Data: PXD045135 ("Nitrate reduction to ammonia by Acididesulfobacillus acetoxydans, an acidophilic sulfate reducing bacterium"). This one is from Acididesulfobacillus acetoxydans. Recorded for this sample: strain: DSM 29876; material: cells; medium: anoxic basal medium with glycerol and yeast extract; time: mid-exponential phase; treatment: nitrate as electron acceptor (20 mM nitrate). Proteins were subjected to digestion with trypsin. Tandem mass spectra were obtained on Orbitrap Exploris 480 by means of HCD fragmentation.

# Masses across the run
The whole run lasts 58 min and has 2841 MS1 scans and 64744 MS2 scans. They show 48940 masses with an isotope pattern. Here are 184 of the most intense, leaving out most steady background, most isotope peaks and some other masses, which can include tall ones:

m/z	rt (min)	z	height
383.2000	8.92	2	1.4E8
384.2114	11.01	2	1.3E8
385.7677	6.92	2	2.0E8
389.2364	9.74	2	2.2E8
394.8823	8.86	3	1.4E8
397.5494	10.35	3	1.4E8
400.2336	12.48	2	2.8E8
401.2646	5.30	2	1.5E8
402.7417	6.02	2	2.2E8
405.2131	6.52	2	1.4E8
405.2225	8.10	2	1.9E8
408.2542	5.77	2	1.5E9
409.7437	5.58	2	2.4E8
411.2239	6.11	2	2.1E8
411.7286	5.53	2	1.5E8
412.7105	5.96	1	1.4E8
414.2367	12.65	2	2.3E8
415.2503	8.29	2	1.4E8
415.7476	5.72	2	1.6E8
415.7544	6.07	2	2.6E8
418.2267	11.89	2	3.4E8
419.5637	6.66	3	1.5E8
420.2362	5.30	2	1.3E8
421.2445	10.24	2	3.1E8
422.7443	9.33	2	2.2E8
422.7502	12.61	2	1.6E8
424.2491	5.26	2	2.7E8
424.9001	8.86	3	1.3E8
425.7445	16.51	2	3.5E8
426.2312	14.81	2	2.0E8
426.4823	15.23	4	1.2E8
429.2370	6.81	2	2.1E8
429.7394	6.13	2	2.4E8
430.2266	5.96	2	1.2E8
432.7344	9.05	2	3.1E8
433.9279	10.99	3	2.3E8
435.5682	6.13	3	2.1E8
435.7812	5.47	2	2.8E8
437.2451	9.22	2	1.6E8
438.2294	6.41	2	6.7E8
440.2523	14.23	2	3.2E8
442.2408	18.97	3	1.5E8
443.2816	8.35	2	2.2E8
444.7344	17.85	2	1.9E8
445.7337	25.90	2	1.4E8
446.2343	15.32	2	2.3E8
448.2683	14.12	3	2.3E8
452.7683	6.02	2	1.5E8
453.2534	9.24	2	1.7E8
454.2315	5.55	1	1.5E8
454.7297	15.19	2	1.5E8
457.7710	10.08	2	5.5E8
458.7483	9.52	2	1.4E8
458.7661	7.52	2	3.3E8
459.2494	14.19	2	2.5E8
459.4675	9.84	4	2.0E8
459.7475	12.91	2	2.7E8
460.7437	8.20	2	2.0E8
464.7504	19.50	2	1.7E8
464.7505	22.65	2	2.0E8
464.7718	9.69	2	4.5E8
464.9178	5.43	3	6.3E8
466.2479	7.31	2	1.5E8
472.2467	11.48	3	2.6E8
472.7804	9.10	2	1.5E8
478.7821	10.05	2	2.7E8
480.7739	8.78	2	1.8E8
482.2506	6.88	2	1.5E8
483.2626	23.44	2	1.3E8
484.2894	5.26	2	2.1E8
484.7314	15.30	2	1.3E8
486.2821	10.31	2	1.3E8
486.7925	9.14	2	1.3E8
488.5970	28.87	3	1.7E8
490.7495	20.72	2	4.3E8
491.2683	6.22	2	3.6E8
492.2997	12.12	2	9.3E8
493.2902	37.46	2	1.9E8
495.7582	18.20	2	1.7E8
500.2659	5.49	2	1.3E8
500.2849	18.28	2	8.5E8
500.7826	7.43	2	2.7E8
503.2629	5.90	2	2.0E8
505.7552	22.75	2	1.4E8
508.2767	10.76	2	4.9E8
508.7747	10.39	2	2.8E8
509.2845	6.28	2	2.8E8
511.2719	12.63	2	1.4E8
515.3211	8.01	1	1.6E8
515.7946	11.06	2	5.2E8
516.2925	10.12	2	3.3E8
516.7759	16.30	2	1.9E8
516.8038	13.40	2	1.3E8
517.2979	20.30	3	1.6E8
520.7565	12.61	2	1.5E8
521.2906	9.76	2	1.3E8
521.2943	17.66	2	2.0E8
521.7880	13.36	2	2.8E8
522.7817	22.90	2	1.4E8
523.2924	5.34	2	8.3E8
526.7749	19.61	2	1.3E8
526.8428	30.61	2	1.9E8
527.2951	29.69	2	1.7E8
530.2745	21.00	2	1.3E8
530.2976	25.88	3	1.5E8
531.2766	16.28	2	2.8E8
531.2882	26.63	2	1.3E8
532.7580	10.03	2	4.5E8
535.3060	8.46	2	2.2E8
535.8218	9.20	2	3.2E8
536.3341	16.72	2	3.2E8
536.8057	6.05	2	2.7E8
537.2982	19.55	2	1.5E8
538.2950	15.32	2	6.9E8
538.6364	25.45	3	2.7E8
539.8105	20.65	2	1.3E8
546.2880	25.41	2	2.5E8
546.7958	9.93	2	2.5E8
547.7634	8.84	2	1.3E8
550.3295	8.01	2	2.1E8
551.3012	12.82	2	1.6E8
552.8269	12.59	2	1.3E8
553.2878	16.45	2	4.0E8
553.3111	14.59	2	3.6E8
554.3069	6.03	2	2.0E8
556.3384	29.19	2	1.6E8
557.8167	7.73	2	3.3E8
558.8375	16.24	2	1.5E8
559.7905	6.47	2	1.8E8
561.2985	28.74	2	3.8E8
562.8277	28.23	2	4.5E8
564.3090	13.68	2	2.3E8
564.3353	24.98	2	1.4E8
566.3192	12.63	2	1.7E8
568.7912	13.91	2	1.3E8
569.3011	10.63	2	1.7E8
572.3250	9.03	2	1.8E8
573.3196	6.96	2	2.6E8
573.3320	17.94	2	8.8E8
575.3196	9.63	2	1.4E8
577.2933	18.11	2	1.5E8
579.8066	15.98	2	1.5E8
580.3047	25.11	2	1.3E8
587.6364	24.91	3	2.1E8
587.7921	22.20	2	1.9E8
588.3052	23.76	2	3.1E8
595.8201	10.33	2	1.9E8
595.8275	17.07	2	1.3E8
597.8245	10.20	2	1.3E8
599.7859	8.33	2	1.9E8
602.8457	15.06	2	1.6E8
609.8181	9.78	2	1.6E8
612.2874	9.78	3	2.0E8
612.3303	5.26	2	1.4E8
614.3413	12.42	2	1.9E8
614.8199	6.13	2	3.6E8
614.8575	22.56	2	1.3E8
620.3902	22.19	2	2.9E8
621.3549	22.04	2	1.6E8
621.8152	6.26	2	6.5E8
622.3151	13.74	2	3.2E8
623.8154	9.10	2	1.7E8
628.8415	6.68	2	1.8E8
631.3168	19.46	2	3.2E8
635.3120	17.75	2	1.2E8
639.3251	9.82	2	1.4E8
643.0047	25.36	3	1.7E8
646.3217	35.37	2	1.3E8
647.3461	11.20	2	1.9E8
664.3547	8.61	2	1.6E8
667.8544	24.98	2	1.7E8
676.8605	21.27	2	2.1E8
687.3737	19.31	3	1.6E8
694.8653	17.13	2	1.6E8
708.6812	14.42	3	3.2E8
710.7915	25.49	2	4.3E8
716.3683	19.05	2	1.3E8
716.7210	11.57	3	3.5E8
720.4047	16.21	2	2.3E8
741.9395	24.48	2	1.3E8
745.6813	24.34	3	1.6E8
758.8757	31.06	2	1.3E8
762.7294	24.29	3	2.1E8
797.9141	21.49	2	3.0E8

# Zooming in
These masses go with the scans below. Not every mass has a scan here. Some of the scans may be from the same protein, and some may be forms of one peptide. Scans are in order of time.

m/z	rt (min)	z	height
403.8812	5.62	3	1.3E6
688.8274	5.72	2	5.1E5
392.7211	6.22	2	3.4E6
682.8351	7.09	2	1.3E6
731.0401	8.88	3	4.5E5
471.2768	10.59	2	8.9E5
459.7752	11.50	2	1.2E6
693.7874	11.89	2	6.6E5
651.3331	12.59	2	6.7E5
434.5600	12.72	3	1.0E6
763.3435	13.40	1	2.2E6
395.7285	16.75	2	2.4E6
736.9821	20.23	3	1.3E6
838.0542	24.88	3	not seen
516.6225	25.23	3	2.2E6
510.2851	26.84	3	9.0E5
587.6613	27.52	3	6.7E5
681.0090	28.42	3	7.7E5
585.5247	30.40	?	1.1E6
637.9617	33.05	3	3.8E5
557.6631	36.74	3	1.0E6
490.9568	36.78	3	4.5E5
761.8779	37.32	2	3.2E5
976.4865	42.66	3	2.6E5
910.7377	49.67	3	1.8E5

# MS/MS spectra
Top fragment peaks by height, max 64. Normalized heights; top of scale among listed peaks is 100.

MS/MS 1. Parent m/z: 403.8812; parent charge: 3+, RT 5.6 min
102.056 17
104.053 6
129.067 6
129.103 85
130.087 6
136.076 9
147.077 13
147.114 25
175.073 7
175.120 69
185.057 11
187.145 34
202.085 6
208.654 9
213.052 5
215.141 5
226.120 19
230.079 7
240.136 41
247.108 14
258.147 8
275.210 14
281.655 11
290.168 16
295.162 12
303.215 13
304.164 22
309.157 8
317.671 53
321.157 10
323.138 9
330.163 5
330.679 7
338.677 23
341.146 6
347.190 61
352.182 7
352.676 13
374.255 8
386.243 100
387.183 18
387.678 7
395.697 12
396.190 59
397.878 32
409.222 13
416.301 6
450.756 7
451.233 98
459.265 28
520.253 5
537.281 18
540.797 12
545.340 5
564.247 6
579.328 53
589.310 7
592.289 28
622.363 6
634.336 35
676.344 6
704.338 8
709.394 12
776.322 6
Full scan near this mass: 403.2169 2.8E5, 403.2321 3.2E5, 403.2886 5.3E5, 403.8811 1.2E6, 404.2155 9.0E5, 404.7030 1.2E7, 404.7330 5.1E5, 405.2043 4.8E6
Possible sequences:
1. EYSREEIKR [0.99]
Source protein: 2Fe-2S ferredoxin-type iron-sulfur binding domain protein (DEACI_0299, A0A8S0Y0B7)
Identified fragments: y1 at 175.12, precursor-H2O+++ at 397.88, y7++ at 459.27, a1 at 102.06, y2 at 303.22, y8++ at 540.80, y3++ at 208.65, imm Y at 136.08, y7-NH3++ at 450.76, b6-H2O at 776.32, y3 at 416.30, y4 at 545.34

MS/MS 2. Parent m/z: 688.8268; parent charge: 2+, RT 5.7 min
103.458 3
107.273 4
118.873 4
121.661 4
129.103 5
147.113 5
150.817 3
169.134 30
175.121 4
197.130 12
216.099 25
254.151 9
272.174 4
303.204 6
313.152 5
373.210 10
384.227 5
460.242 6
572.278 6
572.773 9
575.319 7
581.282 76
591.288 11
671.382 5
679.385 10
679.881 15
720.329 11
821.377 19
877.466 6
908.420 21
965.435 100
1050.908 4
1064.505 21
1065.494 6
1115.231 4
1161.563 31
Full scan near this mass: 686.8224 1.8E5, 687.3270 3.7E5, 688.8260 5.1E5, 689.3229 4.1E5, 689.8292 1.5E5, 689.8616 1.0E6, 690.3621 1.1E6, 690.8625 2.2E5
Possible sequences:
1. TNPVGSTESNSQR [0.99]
Source protein: N-acetylmuramoyl-L-alanine amidase LytC (DEACI_1688, A0A8S0X7F6)
Identified fragments: y9 at 965.44, y11++ at 581.28, y11 at 1161.56, int(PV-CO) at 169.13, b2 at 216.10, y8 at 908.42, y10 at 1064.51, y7 at 821.38, int(PV) at 197.13, y5 at 591.29, y6 at 720.33, int(PVG) at 254.15, y11-NH3++ at 572.77, y11-H2O++ at 572.28, b3 at 313.15, y1 at 175.12

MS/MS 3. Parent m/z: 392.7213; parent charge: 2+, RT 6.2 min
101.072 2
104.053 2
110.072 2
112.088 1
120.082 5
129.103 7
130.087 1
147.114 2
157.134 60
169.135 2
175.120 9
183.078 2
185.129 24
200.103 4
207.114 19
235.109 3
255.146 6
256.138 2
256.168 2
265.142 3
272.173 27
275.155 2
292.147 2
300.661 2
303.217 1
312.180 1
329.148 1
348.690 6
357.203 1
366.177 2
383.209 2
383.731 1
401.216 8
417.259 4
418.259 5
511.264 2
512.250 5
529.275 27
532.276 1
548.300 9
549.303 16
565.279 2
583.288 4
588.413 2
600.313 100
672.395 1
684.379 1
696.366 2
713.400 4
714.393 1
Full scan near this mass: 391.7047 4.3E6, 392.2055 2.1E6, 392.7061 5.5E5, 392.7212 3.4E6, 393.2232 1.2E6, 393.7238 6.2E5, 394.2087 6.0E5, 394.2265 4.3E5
Possible sequences:
1. ALAQEPR [0.99]
Source protein: ABC transporter (DEACI_0591, A0A8S0Y1T7)
Identified fragments: y5 at 600.31, a2 at 157.13, y2 at 272.17, y4 at 529.28, b2 at 185.13, y1 at 175.12, y3 at 401.22, y2-NH3 at 255.15, y6-NH3++ at 348.69, y4-NH3 at 512.25, int(AQ) at 200.10, y6 at 713.40, y5-NH3 at 583.29, y4++ at 265.14, y5-NH3++ at 292.15, y4-H2O at 511.26, y5++ at 300.66, y3-H2O at 383.21, imm Q at 101.07, b3 at 256.17, y6-NH3 at 696.37, y4-H2O++ at 256.14, y6++ at 357.20, int(AQE) at 329.15, imm R-NH3 at 112.09

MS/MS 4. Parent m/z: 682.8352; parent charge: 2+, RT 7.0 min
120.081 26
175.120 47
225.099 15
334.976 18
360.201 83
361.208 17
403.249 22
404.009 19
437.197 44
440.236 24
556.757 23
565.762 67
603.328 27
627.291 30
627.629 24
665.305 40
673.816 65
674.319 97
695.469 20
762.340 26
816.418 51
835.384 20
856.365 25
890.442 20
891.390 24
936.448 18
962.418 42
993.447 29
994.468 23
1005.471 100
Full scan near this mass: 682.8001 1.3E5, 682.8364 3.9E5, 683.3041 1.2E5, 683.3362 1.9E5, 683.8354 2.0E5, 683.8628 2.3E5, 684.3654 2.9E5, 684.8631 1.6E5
Possible sequences:
1. VFRAETGEDANR [0.99]
Source protein: Lactate utilization protein B (DEACI_1652, A0A8S0W7P8)
Identified fragments: b9 at 1005.47, precursor-NH3++ at 674.32, y3 at 360.20, y1 at 175.12, y8-H2O++ at 437.20, y9 at 962.42, b5 at 603.33, imm F at 120.08, y7 at 762.34, y8 at 891.39, b3 at 403.25, b8 at 890.44

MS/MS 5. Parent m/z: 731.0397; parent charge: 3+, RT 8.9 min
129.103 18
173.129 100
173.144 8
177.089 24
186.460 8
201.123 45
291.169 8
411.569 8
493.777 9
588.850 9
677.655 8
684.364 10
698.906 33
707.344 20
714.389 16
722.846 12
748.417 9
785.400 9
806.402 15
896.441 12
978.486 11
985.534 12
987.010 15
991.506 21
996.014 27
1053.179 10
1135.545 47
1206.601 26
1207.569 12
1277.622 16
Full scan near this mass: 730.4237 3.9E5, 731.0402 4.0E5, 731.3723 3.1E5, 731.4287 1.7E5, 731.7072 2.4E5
Possible sequences:
1. TVTVKEQQAAGSGQVRESGTSA [0.90]
Source protein: YeeE/YedE family protein (DEACI_1010, A0A8S0XVK9)
Identified fragments: a2 at 173.13, y12 at 1135.55, b2 at 201.12, y20++ at 996.01, y13 at 1206.60, y2 at 177.09, y10 at 991.51, y7 at 707.34, y14 at 1277.62, y8 at 806.40, y20-H2O++ at 987.01, b9 at 985.53, b14-H2O++ at 684.36

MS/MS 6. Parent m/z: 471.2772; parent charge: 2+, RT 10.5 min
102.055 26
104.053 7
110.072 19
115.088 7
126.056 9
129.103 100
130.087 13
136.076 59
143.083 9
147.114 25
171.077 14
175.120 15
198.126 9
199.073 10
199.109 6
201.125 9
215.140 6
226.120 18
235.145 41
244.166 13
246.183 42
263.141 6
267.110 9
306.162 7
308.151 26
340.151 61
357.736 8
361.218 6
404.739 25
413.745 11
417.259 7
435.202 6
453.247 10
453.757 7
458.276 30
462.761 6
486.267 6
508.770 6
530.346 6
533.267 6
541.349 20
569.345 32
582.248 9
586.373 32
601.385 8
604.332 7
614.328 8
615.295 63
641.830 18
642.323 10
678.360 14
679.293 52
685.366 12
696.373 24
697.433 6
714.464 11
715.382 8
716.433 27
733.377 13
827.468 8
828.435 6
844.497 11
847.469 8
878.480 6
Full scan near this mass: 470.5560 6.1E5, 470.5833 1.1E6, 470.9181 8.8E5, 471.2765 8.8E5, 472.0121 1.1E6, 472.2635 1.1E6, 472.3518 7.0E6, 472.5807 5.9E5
Possible sequences:
1. PQNIKDVK [0.98]
Source protein: Lactate utilization protein B (DEACI_1652, A0A8S0W7P8)
Identified fragments: y1-H2O at 129.10, y2 at 246.18, y6 at 716.43, y1 at 147.11, b6 at 696.37, b2 at 226.12, b6-H2O at 678.36, y1-NH3 at 130.09, y7-H2O++ at 413.75, y7 at 844.50, b4 at 453.25, a2 at 198.13, y7-NH3 at 827.47, precursor-NH3++ at 462.76

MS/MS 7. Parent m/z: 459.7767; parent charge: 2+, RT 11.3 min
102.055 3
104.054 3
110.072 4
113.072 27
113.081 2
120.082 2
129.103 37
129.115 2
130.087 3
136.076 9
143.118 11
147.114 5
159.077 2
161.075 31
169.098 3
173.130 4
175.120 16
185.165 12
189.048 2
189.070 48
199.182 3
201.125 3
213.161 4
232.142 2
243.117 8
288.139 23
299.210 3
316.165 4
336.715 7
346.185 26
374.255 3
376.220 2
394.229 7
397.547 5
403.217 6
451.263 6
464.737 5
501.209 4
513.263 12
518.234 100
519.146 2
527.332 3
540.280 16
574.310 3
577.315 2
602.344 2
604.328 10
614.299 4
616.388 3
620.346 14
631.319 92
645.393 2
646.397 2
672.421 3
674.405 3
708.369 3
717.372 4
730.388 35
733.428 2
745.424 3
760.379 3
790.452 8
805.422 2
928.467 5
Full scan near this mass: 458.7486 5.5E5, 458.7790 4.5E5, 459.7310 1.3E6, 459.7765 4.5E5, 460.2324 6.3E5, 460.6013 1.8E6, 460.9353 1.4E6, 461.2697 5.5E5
Possible sequences:
1. KGLPFTQK [0.90]
Source protein: Lactate utilization protein B (DEACI_1652, A0A8S0W7P8)
Identified fragments: y1-H2O at 129.10, y5 at 620.35, y7 at 790.45, precursor-NH3++ at 451.26, y1 at 147.11, y1-NH3 at 130.09, b2-NH3 at 169.10, b3 at 299.21, y3 at 376.22, y6 at 733.43, imm F at 120.08
Probable co-eluting peptide: GMVLGDNGR, 2+, precursor 459.73. Ions: y1 at 175.12, b2 at 189.07, y2 at 232.14, b3 at 288.14, y3 at 346.19, y5 at 518.23, y6 at 631.32, y7 at 730.39

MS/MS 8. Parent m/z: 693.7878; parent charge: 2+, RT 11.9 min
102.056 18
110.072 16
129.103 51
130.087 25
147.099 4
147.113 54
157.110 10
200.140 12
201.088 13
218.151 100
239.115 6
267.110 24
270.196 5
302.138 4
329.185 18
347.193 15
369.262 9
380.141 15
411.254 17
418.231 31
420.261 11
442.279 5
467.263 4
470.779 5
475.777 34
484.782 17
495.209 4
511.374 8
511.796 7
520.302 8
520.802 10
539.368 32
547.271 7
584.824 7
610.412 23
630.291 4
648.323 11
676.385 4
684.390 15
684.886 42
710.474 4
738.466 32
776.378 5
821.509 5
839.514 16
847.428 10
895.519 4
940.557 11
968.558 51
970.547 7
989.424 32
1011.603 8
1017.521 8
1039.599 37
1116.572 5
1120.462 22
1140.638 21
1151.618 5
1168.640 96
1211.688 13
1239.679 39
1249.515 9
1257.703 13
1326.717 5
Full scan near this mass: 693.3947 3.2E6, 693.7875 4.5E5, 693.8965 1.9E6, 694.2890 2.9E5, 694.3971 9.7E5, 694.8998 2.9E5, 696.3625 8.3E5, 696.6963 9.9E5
Possible sequences: unassigned
Part of the spectrum fits: RIVGIAQTEAEAK, 2+, precursor 693.39. Ions: y1 at 147.11, y2 at 218.15, y3 at 347.19, b3 at 369.26, y4 at 418.23, b5 at 539.37, y5 at 547.27, y6 at 648.32, b7 at 738.47, y7 at 776.38, b8 at 839.51, b9 at 968.56, y10 at 1017.52

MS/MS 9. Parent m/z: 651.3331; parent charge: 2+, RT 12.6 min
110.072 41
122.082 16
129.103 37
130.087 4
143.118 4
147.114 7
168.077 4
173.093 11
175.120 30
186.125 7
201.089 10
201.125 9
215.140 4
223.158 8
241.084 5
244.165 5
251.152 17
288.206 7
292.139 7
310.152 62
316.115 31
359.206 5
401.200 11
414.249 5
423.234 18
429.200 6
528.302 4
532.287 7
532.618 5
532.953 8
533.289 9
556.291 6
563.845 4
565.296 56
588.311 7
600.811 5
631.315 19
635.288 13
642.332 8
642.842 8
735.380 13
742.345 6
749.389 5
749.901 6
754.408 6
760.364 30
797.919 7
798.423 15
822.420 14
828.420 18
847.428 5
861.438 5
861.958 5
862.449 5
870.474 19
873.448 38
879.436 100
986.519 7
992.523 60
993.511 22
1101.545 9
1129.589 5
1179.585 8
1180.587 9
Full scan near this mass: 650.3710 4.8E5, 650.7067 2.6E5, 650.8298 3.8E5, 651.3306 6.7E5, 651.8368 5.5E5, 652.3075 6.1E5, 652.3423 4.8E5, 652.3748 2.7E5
Possible sequences:
1. TAHLGSFSSPAAR [0.90]
Source protein: ABC transporter (DEACI_0591, A0A8S0Y1T7)
Identified fragments: y9 at 879.44, b3 at 310.15, y10 at 992.52, y11++ at 565.30, imm H at 110.07, y1 at 175.12, b4 at 423.23, int(HL) at 251.15, y8 at 822.42, y7 at 735.38, b8++ at 401.20, b2 at 173.09, int(HL-CO) at 223.16, precursor-H2O++ at 642.33, b3-H2O at 292.14, y6 at 588.31, y11-H2O++ at 556.29, y11 at 1129.59, y12++ at 600.81, y4 at 414.25, y9-H2O at 861.44

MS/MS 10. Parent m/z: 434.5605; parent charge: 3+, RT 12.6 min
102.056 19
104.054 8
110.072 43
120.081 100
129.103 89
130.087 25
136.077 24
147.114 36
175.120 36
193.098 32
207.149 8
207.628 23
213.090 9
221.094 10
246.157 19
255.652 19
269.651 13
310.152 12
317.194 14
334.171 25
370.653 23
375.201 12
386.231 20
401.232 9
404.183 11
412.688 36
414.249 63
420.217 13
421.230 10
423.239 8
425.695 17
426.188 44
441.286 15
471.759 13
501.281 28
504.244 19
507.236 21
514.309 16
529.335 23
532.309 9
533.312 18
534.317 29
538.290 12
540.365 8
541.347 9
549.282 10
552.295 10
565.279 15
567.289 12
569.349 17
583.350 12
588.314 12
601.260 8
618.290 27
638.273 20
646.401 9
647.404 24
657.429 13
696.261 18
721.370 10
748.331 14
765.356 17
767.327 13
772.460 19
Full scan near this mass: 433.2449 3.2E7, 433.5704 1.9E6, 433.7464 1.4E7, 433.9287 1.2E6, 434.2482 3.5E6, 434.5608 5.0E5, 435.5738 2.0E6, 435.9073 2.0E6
Same neutral mass as scan 9, at another charge and at about the same time. The peaks in common include scan 9's b3, b4, y1, y4 and y6.
Possible sequences:
1. TAHLGSFSSPAAR [0.99]
Source protein: ABC transporter (DEACI_0591, A0A8S0Y1T7)
Identified fragments: imm F at 120.08, y4 at 414.25, imm H at 110.07, y1 at 175.12, y5 at 501.28, y4++ at 207.63, y2 at 246.16, y3 at 317.19, b6 at 567.29, y6 at 588.31, b3 at 310.15, b6-H2O at 549.28, b4 at 423.24
Probable co-eluting peptide: RFPHEMSGGMR, 3+, precursor 435.54. Ions: b3 at 401.23, y5 at 507.24, b4 at 538.29, y7 at 767.33

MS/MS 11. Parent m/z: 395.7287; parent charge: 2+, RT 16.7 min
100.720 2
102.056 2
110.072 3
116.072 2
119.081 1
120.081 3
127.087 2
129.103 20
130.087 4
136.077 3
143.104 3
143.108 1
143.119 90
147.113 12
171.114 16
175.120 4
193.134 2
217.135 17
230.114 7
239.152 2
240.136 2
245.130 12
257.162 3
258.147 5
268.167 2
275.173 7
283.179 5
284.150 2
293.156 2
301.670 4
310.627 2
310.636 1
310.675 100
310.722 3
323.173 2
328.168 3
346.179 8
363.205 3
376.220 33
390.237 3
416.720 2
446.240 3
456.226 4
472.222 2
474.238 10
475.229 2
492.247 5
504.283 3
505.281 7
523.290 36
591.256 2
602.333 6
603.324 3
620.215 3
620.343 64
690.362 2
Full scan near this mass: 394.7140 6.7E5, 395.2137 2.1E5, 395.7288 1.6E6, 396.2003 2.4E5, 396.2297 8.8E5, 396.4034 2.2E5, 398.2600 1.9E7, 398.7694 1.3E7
Against scan 7, this peptide measures about 128.10 Da lighter. Shared peaks include scan 7's y1, y3 and y5. Shifted by that mass: that scan's b3 to 171.11 (b2 here).
Possible sequences:
1. GLPFTQK [0.99]
Source protein: Lactate utilization protein B (DEACI_1652, A0A8S0W7P8)
Identified fragments: y5++ at 310.68, a2 at 143.12, y5 at 620.34, y4 at 523.29, y3 at 376.22, y1-H2O at 129.10, int(PF-CO) at 217.14, b2 at 171.11, y1 at 147.11, int(PF) at 245.13, int(PFTQ) at 474.24, int(PFT) at 346.18, int(TQ) at 230.11, y2 at 275.17, y4-H2O at 505.28, y5-H2O at 602.33, y2-NH3 at 258.15, y1-NH3 at 130.09, y5-H2O++ at 301.67, int(PFT-H2O) at 328.17, imm F at 120.08, y2-H2O at 257.16, b3 at 268.17

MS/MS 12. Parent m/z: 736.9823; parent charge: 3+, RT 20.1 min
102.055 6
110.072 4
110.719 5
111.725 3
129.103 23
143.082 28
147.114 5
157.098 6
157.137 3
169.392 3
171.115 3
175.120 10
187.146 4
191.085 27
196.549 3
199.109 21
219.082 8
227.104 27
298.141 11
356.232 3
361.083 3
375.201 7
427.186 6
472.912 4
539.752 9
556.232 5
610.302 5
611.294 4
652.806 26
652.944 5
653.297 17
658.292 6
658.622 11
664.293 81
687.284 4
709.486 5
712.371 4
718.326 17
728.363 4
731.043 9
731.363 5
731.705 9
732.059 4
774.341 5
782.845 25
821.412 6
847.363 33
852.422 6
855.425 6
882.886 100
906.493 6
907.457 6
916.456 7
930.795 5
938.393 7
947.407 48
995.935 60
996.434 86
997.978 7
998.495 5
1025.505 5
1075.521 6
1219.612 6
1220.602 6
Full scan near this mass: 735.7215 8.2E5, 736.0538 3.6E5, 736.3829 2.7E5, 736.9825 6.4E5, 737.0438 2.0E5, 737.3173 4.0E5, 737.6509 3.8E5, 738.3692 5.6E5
Possible sequences:
1. SMPEAEEMPEAERMSEAER [0.99]
Source protein: 2Fe-2S ferredoxin-type iron-sulfur binding domain protein (DEACI_0299, A0A8S0Y0B7)
Identified fragments: y15++ at 882.89, y17++ isotope at 996.43, y17+++ at 664.29, y17++ at 995.94, y16++ at 947.41, y14++ at 847.36, int(PE) at 227.10, a2 at 191.09, y11++ at 652.81, y13++ at 782.85, int(PE-CO) at 199.11, y12++ at 718.33, int(PEA) at 298.14, y1 at 175.12, y9++ at 539.75, b2 at 219.08, y3 at 375.20, imm E at 102.06, int(PEAE) at 427.19, int(PEAEE) at 556.23

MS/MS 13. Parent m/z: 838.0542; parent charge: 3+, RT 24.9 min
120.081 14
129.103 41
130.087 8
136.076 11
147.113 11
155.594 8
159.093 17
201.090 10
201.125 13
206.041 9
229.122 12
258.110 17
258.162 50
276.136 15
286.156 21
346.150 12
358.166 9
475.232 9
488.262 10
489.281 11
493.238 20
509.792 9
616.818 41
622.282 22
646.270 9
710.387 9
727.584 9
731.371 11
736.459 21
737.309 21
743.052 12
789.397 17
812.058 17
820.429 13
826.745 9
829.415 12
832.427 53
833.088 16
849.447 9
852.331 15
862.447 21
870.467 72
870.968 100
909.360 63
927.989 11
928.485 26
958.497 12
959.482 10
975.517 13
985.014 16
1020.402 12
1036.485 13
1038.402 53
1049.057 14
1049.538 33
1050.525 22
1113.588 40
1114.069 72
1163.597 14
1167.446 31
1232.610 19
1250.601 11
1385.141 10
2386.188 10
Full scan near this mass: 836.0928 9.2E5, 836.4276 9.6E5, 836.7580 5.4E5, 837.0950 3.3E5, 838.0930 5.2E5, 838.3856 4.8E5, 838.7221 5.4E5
Possible sequences:
1. FQSKEELLAADLEEGDDESGSSR [0.99]
Source protein: TIGR02678 family protein (DEACI_0470, A0A8S0W809)
Identified fragments: y9 at 909.36, y10 at 1038.40, b11++ at 616.82, y11 at 1167.45, y6 at 622.28, y7 at 737.31, b7 at 862.45, y5 at 493.24, b11 at 1232.61, int(AAD) at 258.11, y8 at 852.33, b2 at 276.14, imm F at 120.08, b8 at 975.52, y10-H2O at 1020.40, b8-NH3 at 958.50, b8++ at 488.26, y5-H2O at 475.23

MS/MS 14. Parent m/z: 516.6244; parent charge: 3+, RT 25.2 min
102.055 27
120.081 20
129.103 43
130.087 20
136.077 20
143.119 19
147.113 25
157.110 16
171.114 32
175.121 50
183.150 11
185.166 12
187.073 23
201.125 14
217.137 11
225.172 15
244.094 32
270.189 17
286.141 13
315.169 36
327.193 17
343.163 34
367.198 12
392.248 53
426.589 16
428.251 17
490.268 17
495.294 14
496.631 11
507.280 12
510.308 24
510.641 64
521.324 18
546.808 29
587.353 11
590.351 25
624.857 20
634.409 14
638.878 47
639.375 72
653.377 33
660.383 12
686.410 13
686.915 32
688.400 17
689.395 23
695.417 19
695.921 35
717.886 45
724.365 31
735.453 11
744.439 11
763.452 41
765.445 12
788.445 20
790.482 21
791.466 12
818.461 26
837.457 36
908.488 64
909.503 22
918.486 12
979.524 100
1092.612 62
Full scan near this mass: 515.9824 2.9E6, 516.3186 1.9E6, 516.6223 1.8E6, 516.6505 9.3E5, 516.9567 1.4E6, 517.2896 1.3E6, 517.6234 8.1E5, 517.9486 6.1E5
Possible sequences:
1. IGEGVIAALNDKGYK [0.99]
Source protein: Lactate utilization protein B (DEACI_1652, A0A8S0W7P8)
Identified fragments: y9 at 979.52, y8 at 908.49, y10 at 1092.61, y14++ at 717.89, y1-H2O at 129.10, y7 at 837.46, int(LND) at 343.16, int(GEG) at 244.09, b2 at 171.11, y6 at 724.37, y10++ at 546.81, imm E at 102.06, y1 at 147.11, imm Y at 136.08, y1-NH3 at 130.09, y12++ at 624.86, a2 at 143.12, y9++ at 490.27, y4 at 495.29, int(EGV) at 286.14, y3 at 367.20

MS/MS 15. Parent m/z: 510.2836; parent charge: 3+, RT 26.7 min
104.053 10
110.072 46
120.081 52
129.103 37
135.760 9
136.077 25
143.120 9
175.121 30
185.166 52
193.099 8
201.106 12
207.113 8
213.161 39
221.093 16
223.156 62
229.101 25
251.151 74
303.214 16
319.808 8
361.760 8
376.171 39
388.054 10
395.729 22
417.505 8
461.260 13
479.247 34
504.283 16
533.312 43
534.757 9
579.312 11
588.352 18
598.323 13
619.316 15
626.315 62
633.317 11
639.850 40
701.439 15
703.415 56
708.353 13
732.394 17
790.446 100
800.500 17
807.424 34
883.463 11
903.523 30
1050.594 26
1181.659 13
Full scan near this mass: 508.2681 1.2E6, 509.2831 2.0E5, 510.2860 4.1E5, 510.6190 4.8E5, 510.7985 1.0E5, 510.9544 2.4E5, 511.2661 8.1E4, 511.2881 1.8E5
Possible sequences:
1. HLPMFLSGLTEKR [0.99]
Source protein: Lactate utilization protein B (DEACI_1652, A0A8S0W7P8)
Identified fragments: y7 at 790.45, b2 at 251.15, a2 at 223.16, b5 at 626.32, y6 at 703.42, imm F at 120.08, imm H at 110.07, y4 at 533.31, y11++ at 639.85, int(PMF) at 376.17, b4 at 479.25, y1 at 175.12, y8 at 903.52, y9 at 1050.59, int(PM) at 229.10, y7++ at 395.73, precursor-H2O+++ at 504.28, y2 at 303.21, y10 at 1181.66, a5 at 598.32, int(PM-CO) at 201.11, b8 at 883.46, imm M at 104.05

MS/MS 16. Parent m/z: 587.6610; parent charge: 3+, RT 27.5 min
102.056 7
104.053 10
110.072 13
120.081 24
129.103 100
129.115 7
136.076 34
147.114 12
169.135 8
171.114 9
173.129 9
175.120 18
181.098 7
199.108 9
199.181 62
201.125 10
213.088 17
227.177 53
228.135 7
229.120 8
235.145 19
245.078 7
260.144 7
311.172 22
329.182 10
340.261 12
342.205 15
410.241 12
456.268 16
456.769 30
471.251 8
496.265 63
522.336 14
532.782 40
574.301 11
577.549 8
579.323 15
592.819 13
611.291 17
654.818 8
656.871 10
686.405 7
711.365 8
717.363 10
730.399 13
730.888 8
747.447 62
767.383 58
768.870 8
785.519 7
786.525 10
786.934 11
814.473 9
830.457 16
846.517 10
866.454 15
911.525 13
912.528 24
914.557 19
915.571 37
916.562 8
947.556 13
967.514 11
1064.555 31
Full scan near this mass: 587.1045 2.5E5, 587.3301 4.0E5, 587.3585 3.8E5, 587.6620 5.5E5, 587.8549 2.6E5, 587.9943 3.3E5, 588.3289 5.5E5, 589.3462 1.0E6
Possible sequences:
1. LLLLDEPTVGVDPHSR [0.99]
Source protein: ABC transporter (DEACI_0905, A0A8S0XCN9)
Identified fragments: y4 at 496.27, a2 at 199.18, y7 at 767.38, b2 at 227.18, y10++ at 532.78, y10 at 1064.56, y1 at 175.12, y5 at 611.29, int(LLD) at 342.21, y8 at 866.45, imm H at 110.07, b3 at 340.26, y12++ at 654.82, int(LLDE) at 471.25, y13++ at 711.37, imm R at 129.12, imm E at 102.06

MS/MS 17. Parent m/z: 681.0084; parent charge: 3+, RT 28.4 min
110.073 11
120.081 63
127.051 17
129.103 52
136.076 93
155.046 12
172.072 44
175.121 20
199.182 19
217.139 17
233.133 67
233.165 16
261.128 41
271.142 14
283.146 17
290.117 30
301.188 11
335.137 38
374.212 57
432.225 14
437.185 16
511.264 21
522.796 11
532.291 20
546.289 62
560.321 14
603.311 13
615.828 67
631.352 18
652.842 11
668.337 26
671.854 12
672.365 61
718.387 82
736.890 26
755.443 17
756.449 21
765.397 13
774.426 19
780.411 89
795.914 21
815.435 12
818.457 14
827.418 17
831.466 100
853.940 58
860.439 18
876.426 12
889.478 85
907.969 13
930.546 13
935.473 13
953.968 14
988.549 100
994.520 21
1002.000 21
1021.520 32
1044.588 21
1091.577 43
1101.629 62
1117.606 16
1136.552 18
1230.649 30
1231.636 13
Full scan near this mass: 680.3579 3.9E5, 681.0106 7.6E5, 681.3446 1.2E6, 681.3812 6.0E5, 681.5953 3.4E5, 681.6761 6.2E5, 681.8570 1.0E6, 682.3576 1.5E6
Possible sequences:
1. GNYFSELGENVISAKQER [0.99]
Source protein: Dimethylamine corrinoid protein 3 (DEACI_1355, A0A8S0XWG7)
Identified fragments: y7 at 831.47, imm Y at 136.08, y14++ at 780.41, y6 at 718.39, y11++ at 615.83, imm F at 120.08, y12++ at 672.37, y15++ at 853.94, b2 at 172.07, b3 at 335.14, y11 at 1230.65, y13++ at 736.89, y9 at 1044.59, y1 at 175.12, y5 at 631.35, y3 at 432.23, y4 at 560.32, y8 at 930.55, y16++ at 935.47, b2-NH3 at 155.05, y9++ at 522.80

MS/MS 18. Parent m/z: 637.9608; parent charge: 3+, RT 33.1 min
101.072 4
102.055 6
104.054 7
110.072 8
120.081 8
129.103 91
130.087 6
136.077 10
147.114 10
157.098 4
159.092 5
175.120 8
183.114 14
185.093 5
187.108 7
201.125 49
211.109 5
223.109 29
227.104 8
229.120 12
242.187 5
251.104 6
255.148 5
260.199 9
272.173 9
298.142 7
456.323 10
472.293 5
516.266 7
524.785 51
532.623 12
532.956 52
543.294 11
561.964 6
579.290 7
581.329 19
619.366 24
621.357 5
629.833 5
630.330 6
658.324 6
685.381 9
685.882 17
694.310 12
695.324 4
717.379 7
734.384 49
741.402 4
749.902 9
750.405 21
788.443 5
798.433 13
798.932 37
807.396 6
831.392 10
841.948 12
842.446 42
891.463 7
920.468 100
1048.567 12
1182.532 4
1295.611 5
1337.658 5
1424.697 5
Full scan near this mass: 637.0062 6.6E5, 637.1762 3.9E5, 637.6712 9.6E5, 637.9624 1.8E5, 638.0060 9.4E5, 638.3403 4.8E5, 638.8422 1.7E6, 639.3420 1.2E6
Possible sequences:
1. SYAASHLDEMLDQFER [0.90]
Source protein: Lactate utilization protein B (DEACI_1652, A0A8S0W7P8)
Identified fragments: a2 at 223.11, y5 at 694.31, imm Y at 136.08, y14++ at 831.39, imm F at 120.08, y1 at 175.12, imm H at 110.07, y4 at 579.29, imm M at 104.05, y6 at 807.40, imm E at 102.06, b2 at 251.10, y10 at 1295.61, imm Q at 101.07, y9 at 1182.53
Probable co-eluting peptide: DLKWDFSIPR, 2+, precursor 638.84. Ions: b2 at 229.12, y2 at 272.17, y4 at 472.29, b4 at 543.29, b5 at 658.32, y6 at 734.38, y7 at 920.47, y8 at 1048.57

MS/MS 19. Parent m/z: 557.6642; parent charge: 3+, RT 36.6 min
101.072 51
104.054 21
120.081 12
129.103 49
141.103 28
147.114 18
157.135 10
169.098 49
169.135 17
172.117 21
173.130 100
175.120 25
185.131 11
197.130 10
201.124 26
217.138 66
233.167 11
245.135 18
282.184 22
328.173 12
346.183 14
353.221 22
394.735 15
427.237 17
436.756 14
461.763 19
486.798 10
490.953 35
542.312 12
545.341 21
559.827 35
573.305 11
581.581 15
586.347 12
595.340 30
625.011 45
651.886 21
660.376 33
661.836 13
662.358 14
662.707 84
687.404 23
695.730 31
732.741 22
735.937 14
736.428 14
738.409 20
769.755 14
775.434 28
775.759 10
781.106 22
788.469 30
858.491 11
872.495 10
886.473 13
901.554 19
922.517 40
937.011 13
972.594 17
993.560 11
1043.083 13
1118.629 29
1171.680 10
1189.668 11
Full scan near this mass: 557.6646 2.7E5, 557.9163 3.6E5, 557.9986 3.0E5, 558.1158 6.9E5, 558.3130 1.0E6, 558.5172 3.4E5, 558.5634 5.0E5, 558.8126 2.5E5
Possible sequences:
1. SLPAIAPVPFRDIFK [0.99]
Source protein: Lactate utilization protein B (DEACI_1652, A0A8S0W7P8)
Identified fragments: a2 at 173.13, y1-H2O at 129.10, y7 at 922.52, y9++ at 559.83, y13+++ at 490.95, y5-H2O at 660.38, y10++ at 595.34, y9 at 1118.63, b2 at 201.12, y12++ at 687.40, int(LPA) at 282.18, int(PAIA) at 353.22, y11++ at 651.89, y7++ at 461.76, y1 at 147.11, y13++ at 735.94, imm F at 120.08, y10 at 1189.67, y10-H2O at 1171.68
Probable co-eluting peptide: MITVQQVITDRDTLAQALKDKIER, 5+, precursor 557.91. Ions: y1 at 175.12, b2 at 245.14, b3 at 346.18, y4 at 545.34, y6 at 788.47, y7 at 901.55, y8 at 972.59

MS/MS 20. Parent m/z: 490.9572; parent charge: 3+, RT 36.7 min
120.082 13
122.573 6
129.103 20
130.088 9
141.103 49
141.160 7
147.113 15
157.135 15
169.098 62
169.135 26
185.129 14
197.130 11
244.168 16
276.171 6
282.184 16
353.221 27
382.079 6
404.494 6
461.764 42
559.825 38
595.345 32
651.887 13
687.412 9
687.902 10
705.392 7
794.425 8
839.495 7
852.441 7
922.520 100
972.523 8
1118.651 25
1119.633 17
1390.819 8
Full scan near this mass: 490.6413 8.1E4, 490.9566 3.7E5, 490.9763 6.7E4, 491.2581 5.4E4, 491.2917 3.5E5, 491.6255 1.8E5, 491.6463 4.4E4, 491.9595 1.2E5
Against scan 19, the neutral mass is about 200.12 Da lighter. Recurring here: scan 19's y1, y7, y7++, y9, y9++, y10++, y11++ and y12++.
Possible sequences:
1. PAIAPVPFRDIFK [0.99]
Source protein: Lactate utilization protein B (DEACI_1652, A0A8S0W7P8)
Identified fragments: y7 at 922.52, b2 at 169.10, a2 at 141.10, y7++ at 461.76, y9++ at 559.83, y10++ at 595.35, b4 at 353.22, int(PV-CO) at 169.14, y9 at 1118.65, y1-H2O at 129.10, b3 at 282.18, y1 at 147.11, int(AI-CO) at 157.14, int(AI) at 185.13, imm F at 120.08, y11++ at 651.89, int(PV) at 197.13, y12++ at 687.41, y1-NH3 at 130.09, y2-H2O at 276.17

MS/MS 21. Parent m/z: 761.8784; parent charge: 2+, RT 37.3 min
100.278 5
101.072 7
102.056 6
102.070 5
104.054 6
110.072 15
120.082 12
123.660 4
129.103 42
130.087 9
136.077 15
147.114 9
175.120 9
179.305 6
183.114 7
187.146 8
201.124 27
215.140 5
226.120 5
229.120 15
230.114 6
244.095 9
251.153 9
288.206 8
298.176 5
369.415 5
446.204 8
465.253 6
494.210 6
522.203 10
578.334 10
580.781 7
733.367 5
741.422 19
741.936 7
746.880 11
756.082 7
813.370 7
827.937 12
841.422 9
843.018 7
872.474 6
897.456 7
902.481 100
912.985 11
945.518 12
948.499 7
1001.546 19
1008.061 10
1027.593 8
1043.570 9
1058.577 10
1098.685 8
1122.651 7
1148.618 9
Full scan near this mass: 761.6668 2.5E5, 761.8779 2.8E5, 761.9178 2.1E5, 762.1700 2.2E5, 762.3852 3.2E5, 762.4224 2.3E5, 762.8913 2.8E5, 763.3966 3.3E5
Possible sequences:
1. AGDMFVPEVLMSAR [0.90]
Source protein: Dimethylamine corrinoid protein 3 (DEACI_1355, A0A8S0XWG7)
Identified fragments: y8 at 902.48, y9 at 1001.55, imm F at 120.08, b5 at 522.20, y10 at 1148.62, b3 at 244.10, y1 at 175.12, a2 at 101.07, imm M at 104.05, imm E at 102.06, a5 at 494.21

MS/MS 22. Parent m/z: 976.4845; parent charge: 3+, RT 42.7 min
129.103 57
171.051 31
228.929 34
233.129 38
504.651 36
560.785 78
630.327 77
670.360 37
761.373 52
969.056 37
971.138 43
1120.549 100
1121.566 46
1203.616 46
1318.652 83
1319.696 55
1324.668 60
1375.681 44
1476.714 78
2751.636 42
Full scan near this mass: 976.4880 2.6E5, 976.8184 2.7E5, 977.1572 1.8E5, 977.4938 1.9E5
Possible sequences:
1. NATAQAITSYVTMVTGPTPVYMPDGSVR [0.90]
Source protein: Lactate utilization protein B (DEACI_1652, A0A8S0W7P8)
Identified fragments: b11 at 1120.55, y12 at 1318.65, y10++ at 560.79, y14 at 1476.71, y6 at 630.33, y7 at 761.37, b12-H2O at 1203.62, y13 at 1375.68, b7 at 670.36

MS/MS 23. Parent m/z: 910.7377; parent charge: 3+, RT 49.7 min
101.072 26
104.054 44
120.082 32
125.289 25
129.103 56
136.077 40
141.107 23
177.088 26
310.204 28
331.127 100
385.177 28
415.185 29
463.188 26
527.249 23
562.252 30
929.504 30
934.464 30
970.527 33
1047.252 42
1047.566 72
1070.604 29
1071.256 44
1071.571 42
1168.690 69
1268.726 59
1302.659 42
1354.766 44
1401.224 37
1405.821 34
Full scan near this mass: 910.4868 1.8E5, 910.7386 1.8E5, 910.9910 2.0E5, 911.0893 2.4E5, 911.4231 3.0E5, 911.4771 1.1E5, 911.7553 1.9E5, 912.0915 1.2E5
Possible sequences: no reliable match

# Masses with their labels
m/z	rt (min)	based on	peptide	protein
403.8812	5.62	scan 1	EYSREEIKR	2Fe-2S ferredoxin-type iron-sulfur binding domain protein (A0A8S0Y0B7)
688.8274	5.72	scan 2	TNPVGSTESNSQR	N-acetylmuramoyl-L-alanine amidase LytC (A0A8S0X7F6)
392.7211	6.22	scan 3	ALAQEPR	ABC transporter (A0A8S0Y1T7)
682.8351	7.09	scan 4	VFRAETGEDANR	Lactate utilization protein B (A0A8S0W7P8)
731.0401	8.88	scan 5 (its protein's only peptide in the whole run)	TVTVKEQQAAGSGQVRESGTSA	YeeE/YedE family protein (A0A8S0XVK9) (rests on one peptide)
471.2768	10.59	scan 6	PQNIKDVK	Lactate utilization protein B (A0A8S0W7P8)
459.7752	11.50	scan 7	KGLPFTQK	Lactate utilization protein B (A0A8S0W7P8)
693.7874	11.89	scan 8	unknown	-
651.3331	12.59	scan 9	TAHLGSFSSPAAR	ABC transporter (A0A8S0Y1T7)
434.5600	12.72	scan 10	TAHLGSFSSPAAR	ABC transporter (A0A8S0Y1T7)
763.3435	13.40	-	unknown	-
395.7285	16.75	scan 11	GLPFTQK	Lactate utilization protein B (A0A8S0W7P8)
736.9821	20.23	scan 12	SMPEAEEMPEAERMSEAER	2Fe-2S ferredoxin-type iron-sulfur binding domain protein (A0A8S0Y0B7)
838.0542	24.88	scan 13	FQSKEELLAADLEEGDDESGSSR	TIGR02678 family protein (A0A8S0W809)
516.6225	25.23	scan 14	IGEGVIAALNDKGYK	Lactate utilization protein B (A0A8S0W7P8)
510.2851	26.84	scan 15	HLPMFLSGLTEKR	Lactate utilization protein B (A0A8S0W7P8)
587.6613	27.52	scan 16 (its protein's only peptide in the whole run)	LLLLDEPTVGVDPHSR	ABC transporter (A0A8S0XCN9) (rests on one peptide)
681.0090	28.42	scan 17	GNYFSELGENVISAKQER	Dimethylamine corrinoid protein 3 (A0A8S0XWG7)
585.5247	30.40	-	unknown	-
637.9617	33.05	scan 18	SYAASHLDEMLDQFER	Lactate utilization protein B (A0A8S0W7P8)
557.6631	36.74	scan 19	SLPAIAPVPFRDIFK	Lactate utilization protein B (A0A8S0W7P8)
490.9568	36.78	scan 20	PAIAPVPFRDIFK	Lactate utilization protein B (A0A8S0W7P8)
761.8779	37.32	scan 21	AGDMFVPEVLMSAR	Dimethylamine corrinoid protein 3 (A0A8S0XWG7)
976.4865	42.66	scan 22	NATAQAITSYVTMVTGPTPVYMPDGSVR	Lactate utilization protein B (A0A8S0W7P8)
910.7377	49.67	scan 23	unknown	-

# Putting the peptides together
- Scans 1 and 12: 2 peptides of 2Fe-2S ferredoxin-type iron-sulfur binding domain protein (DEACI_0299, A0A8S0Y0B7). These scans cover residues 6-24 and 160-168 of its 210 residues.
- Scans 3, 9 and 10: 2 peptides of ABC transporter (DEACI_0591, A0A8S0Y1T7). These scans cover residues 130-142 and 180-186 of its 306 residues.
- Scans 4, 6, 7, 11, 14, 15, 18, 19, 20 and 22: 10 peptides of Lactate utilization protein B (DEACI_1652, A0A8S0W7P8). These scans cover residues 55-70, 79-90, 256-283, 392-399, 434-461, 464-471 and 489-503 of its 722 residues.
- Scans 17 and 21: 2 peptides of Dimethylamine corrinoid protein 3 (DEACI_1355, A0A8S0XWG7). These scans cover residues 2-19 and 55-68 of its 212 residues.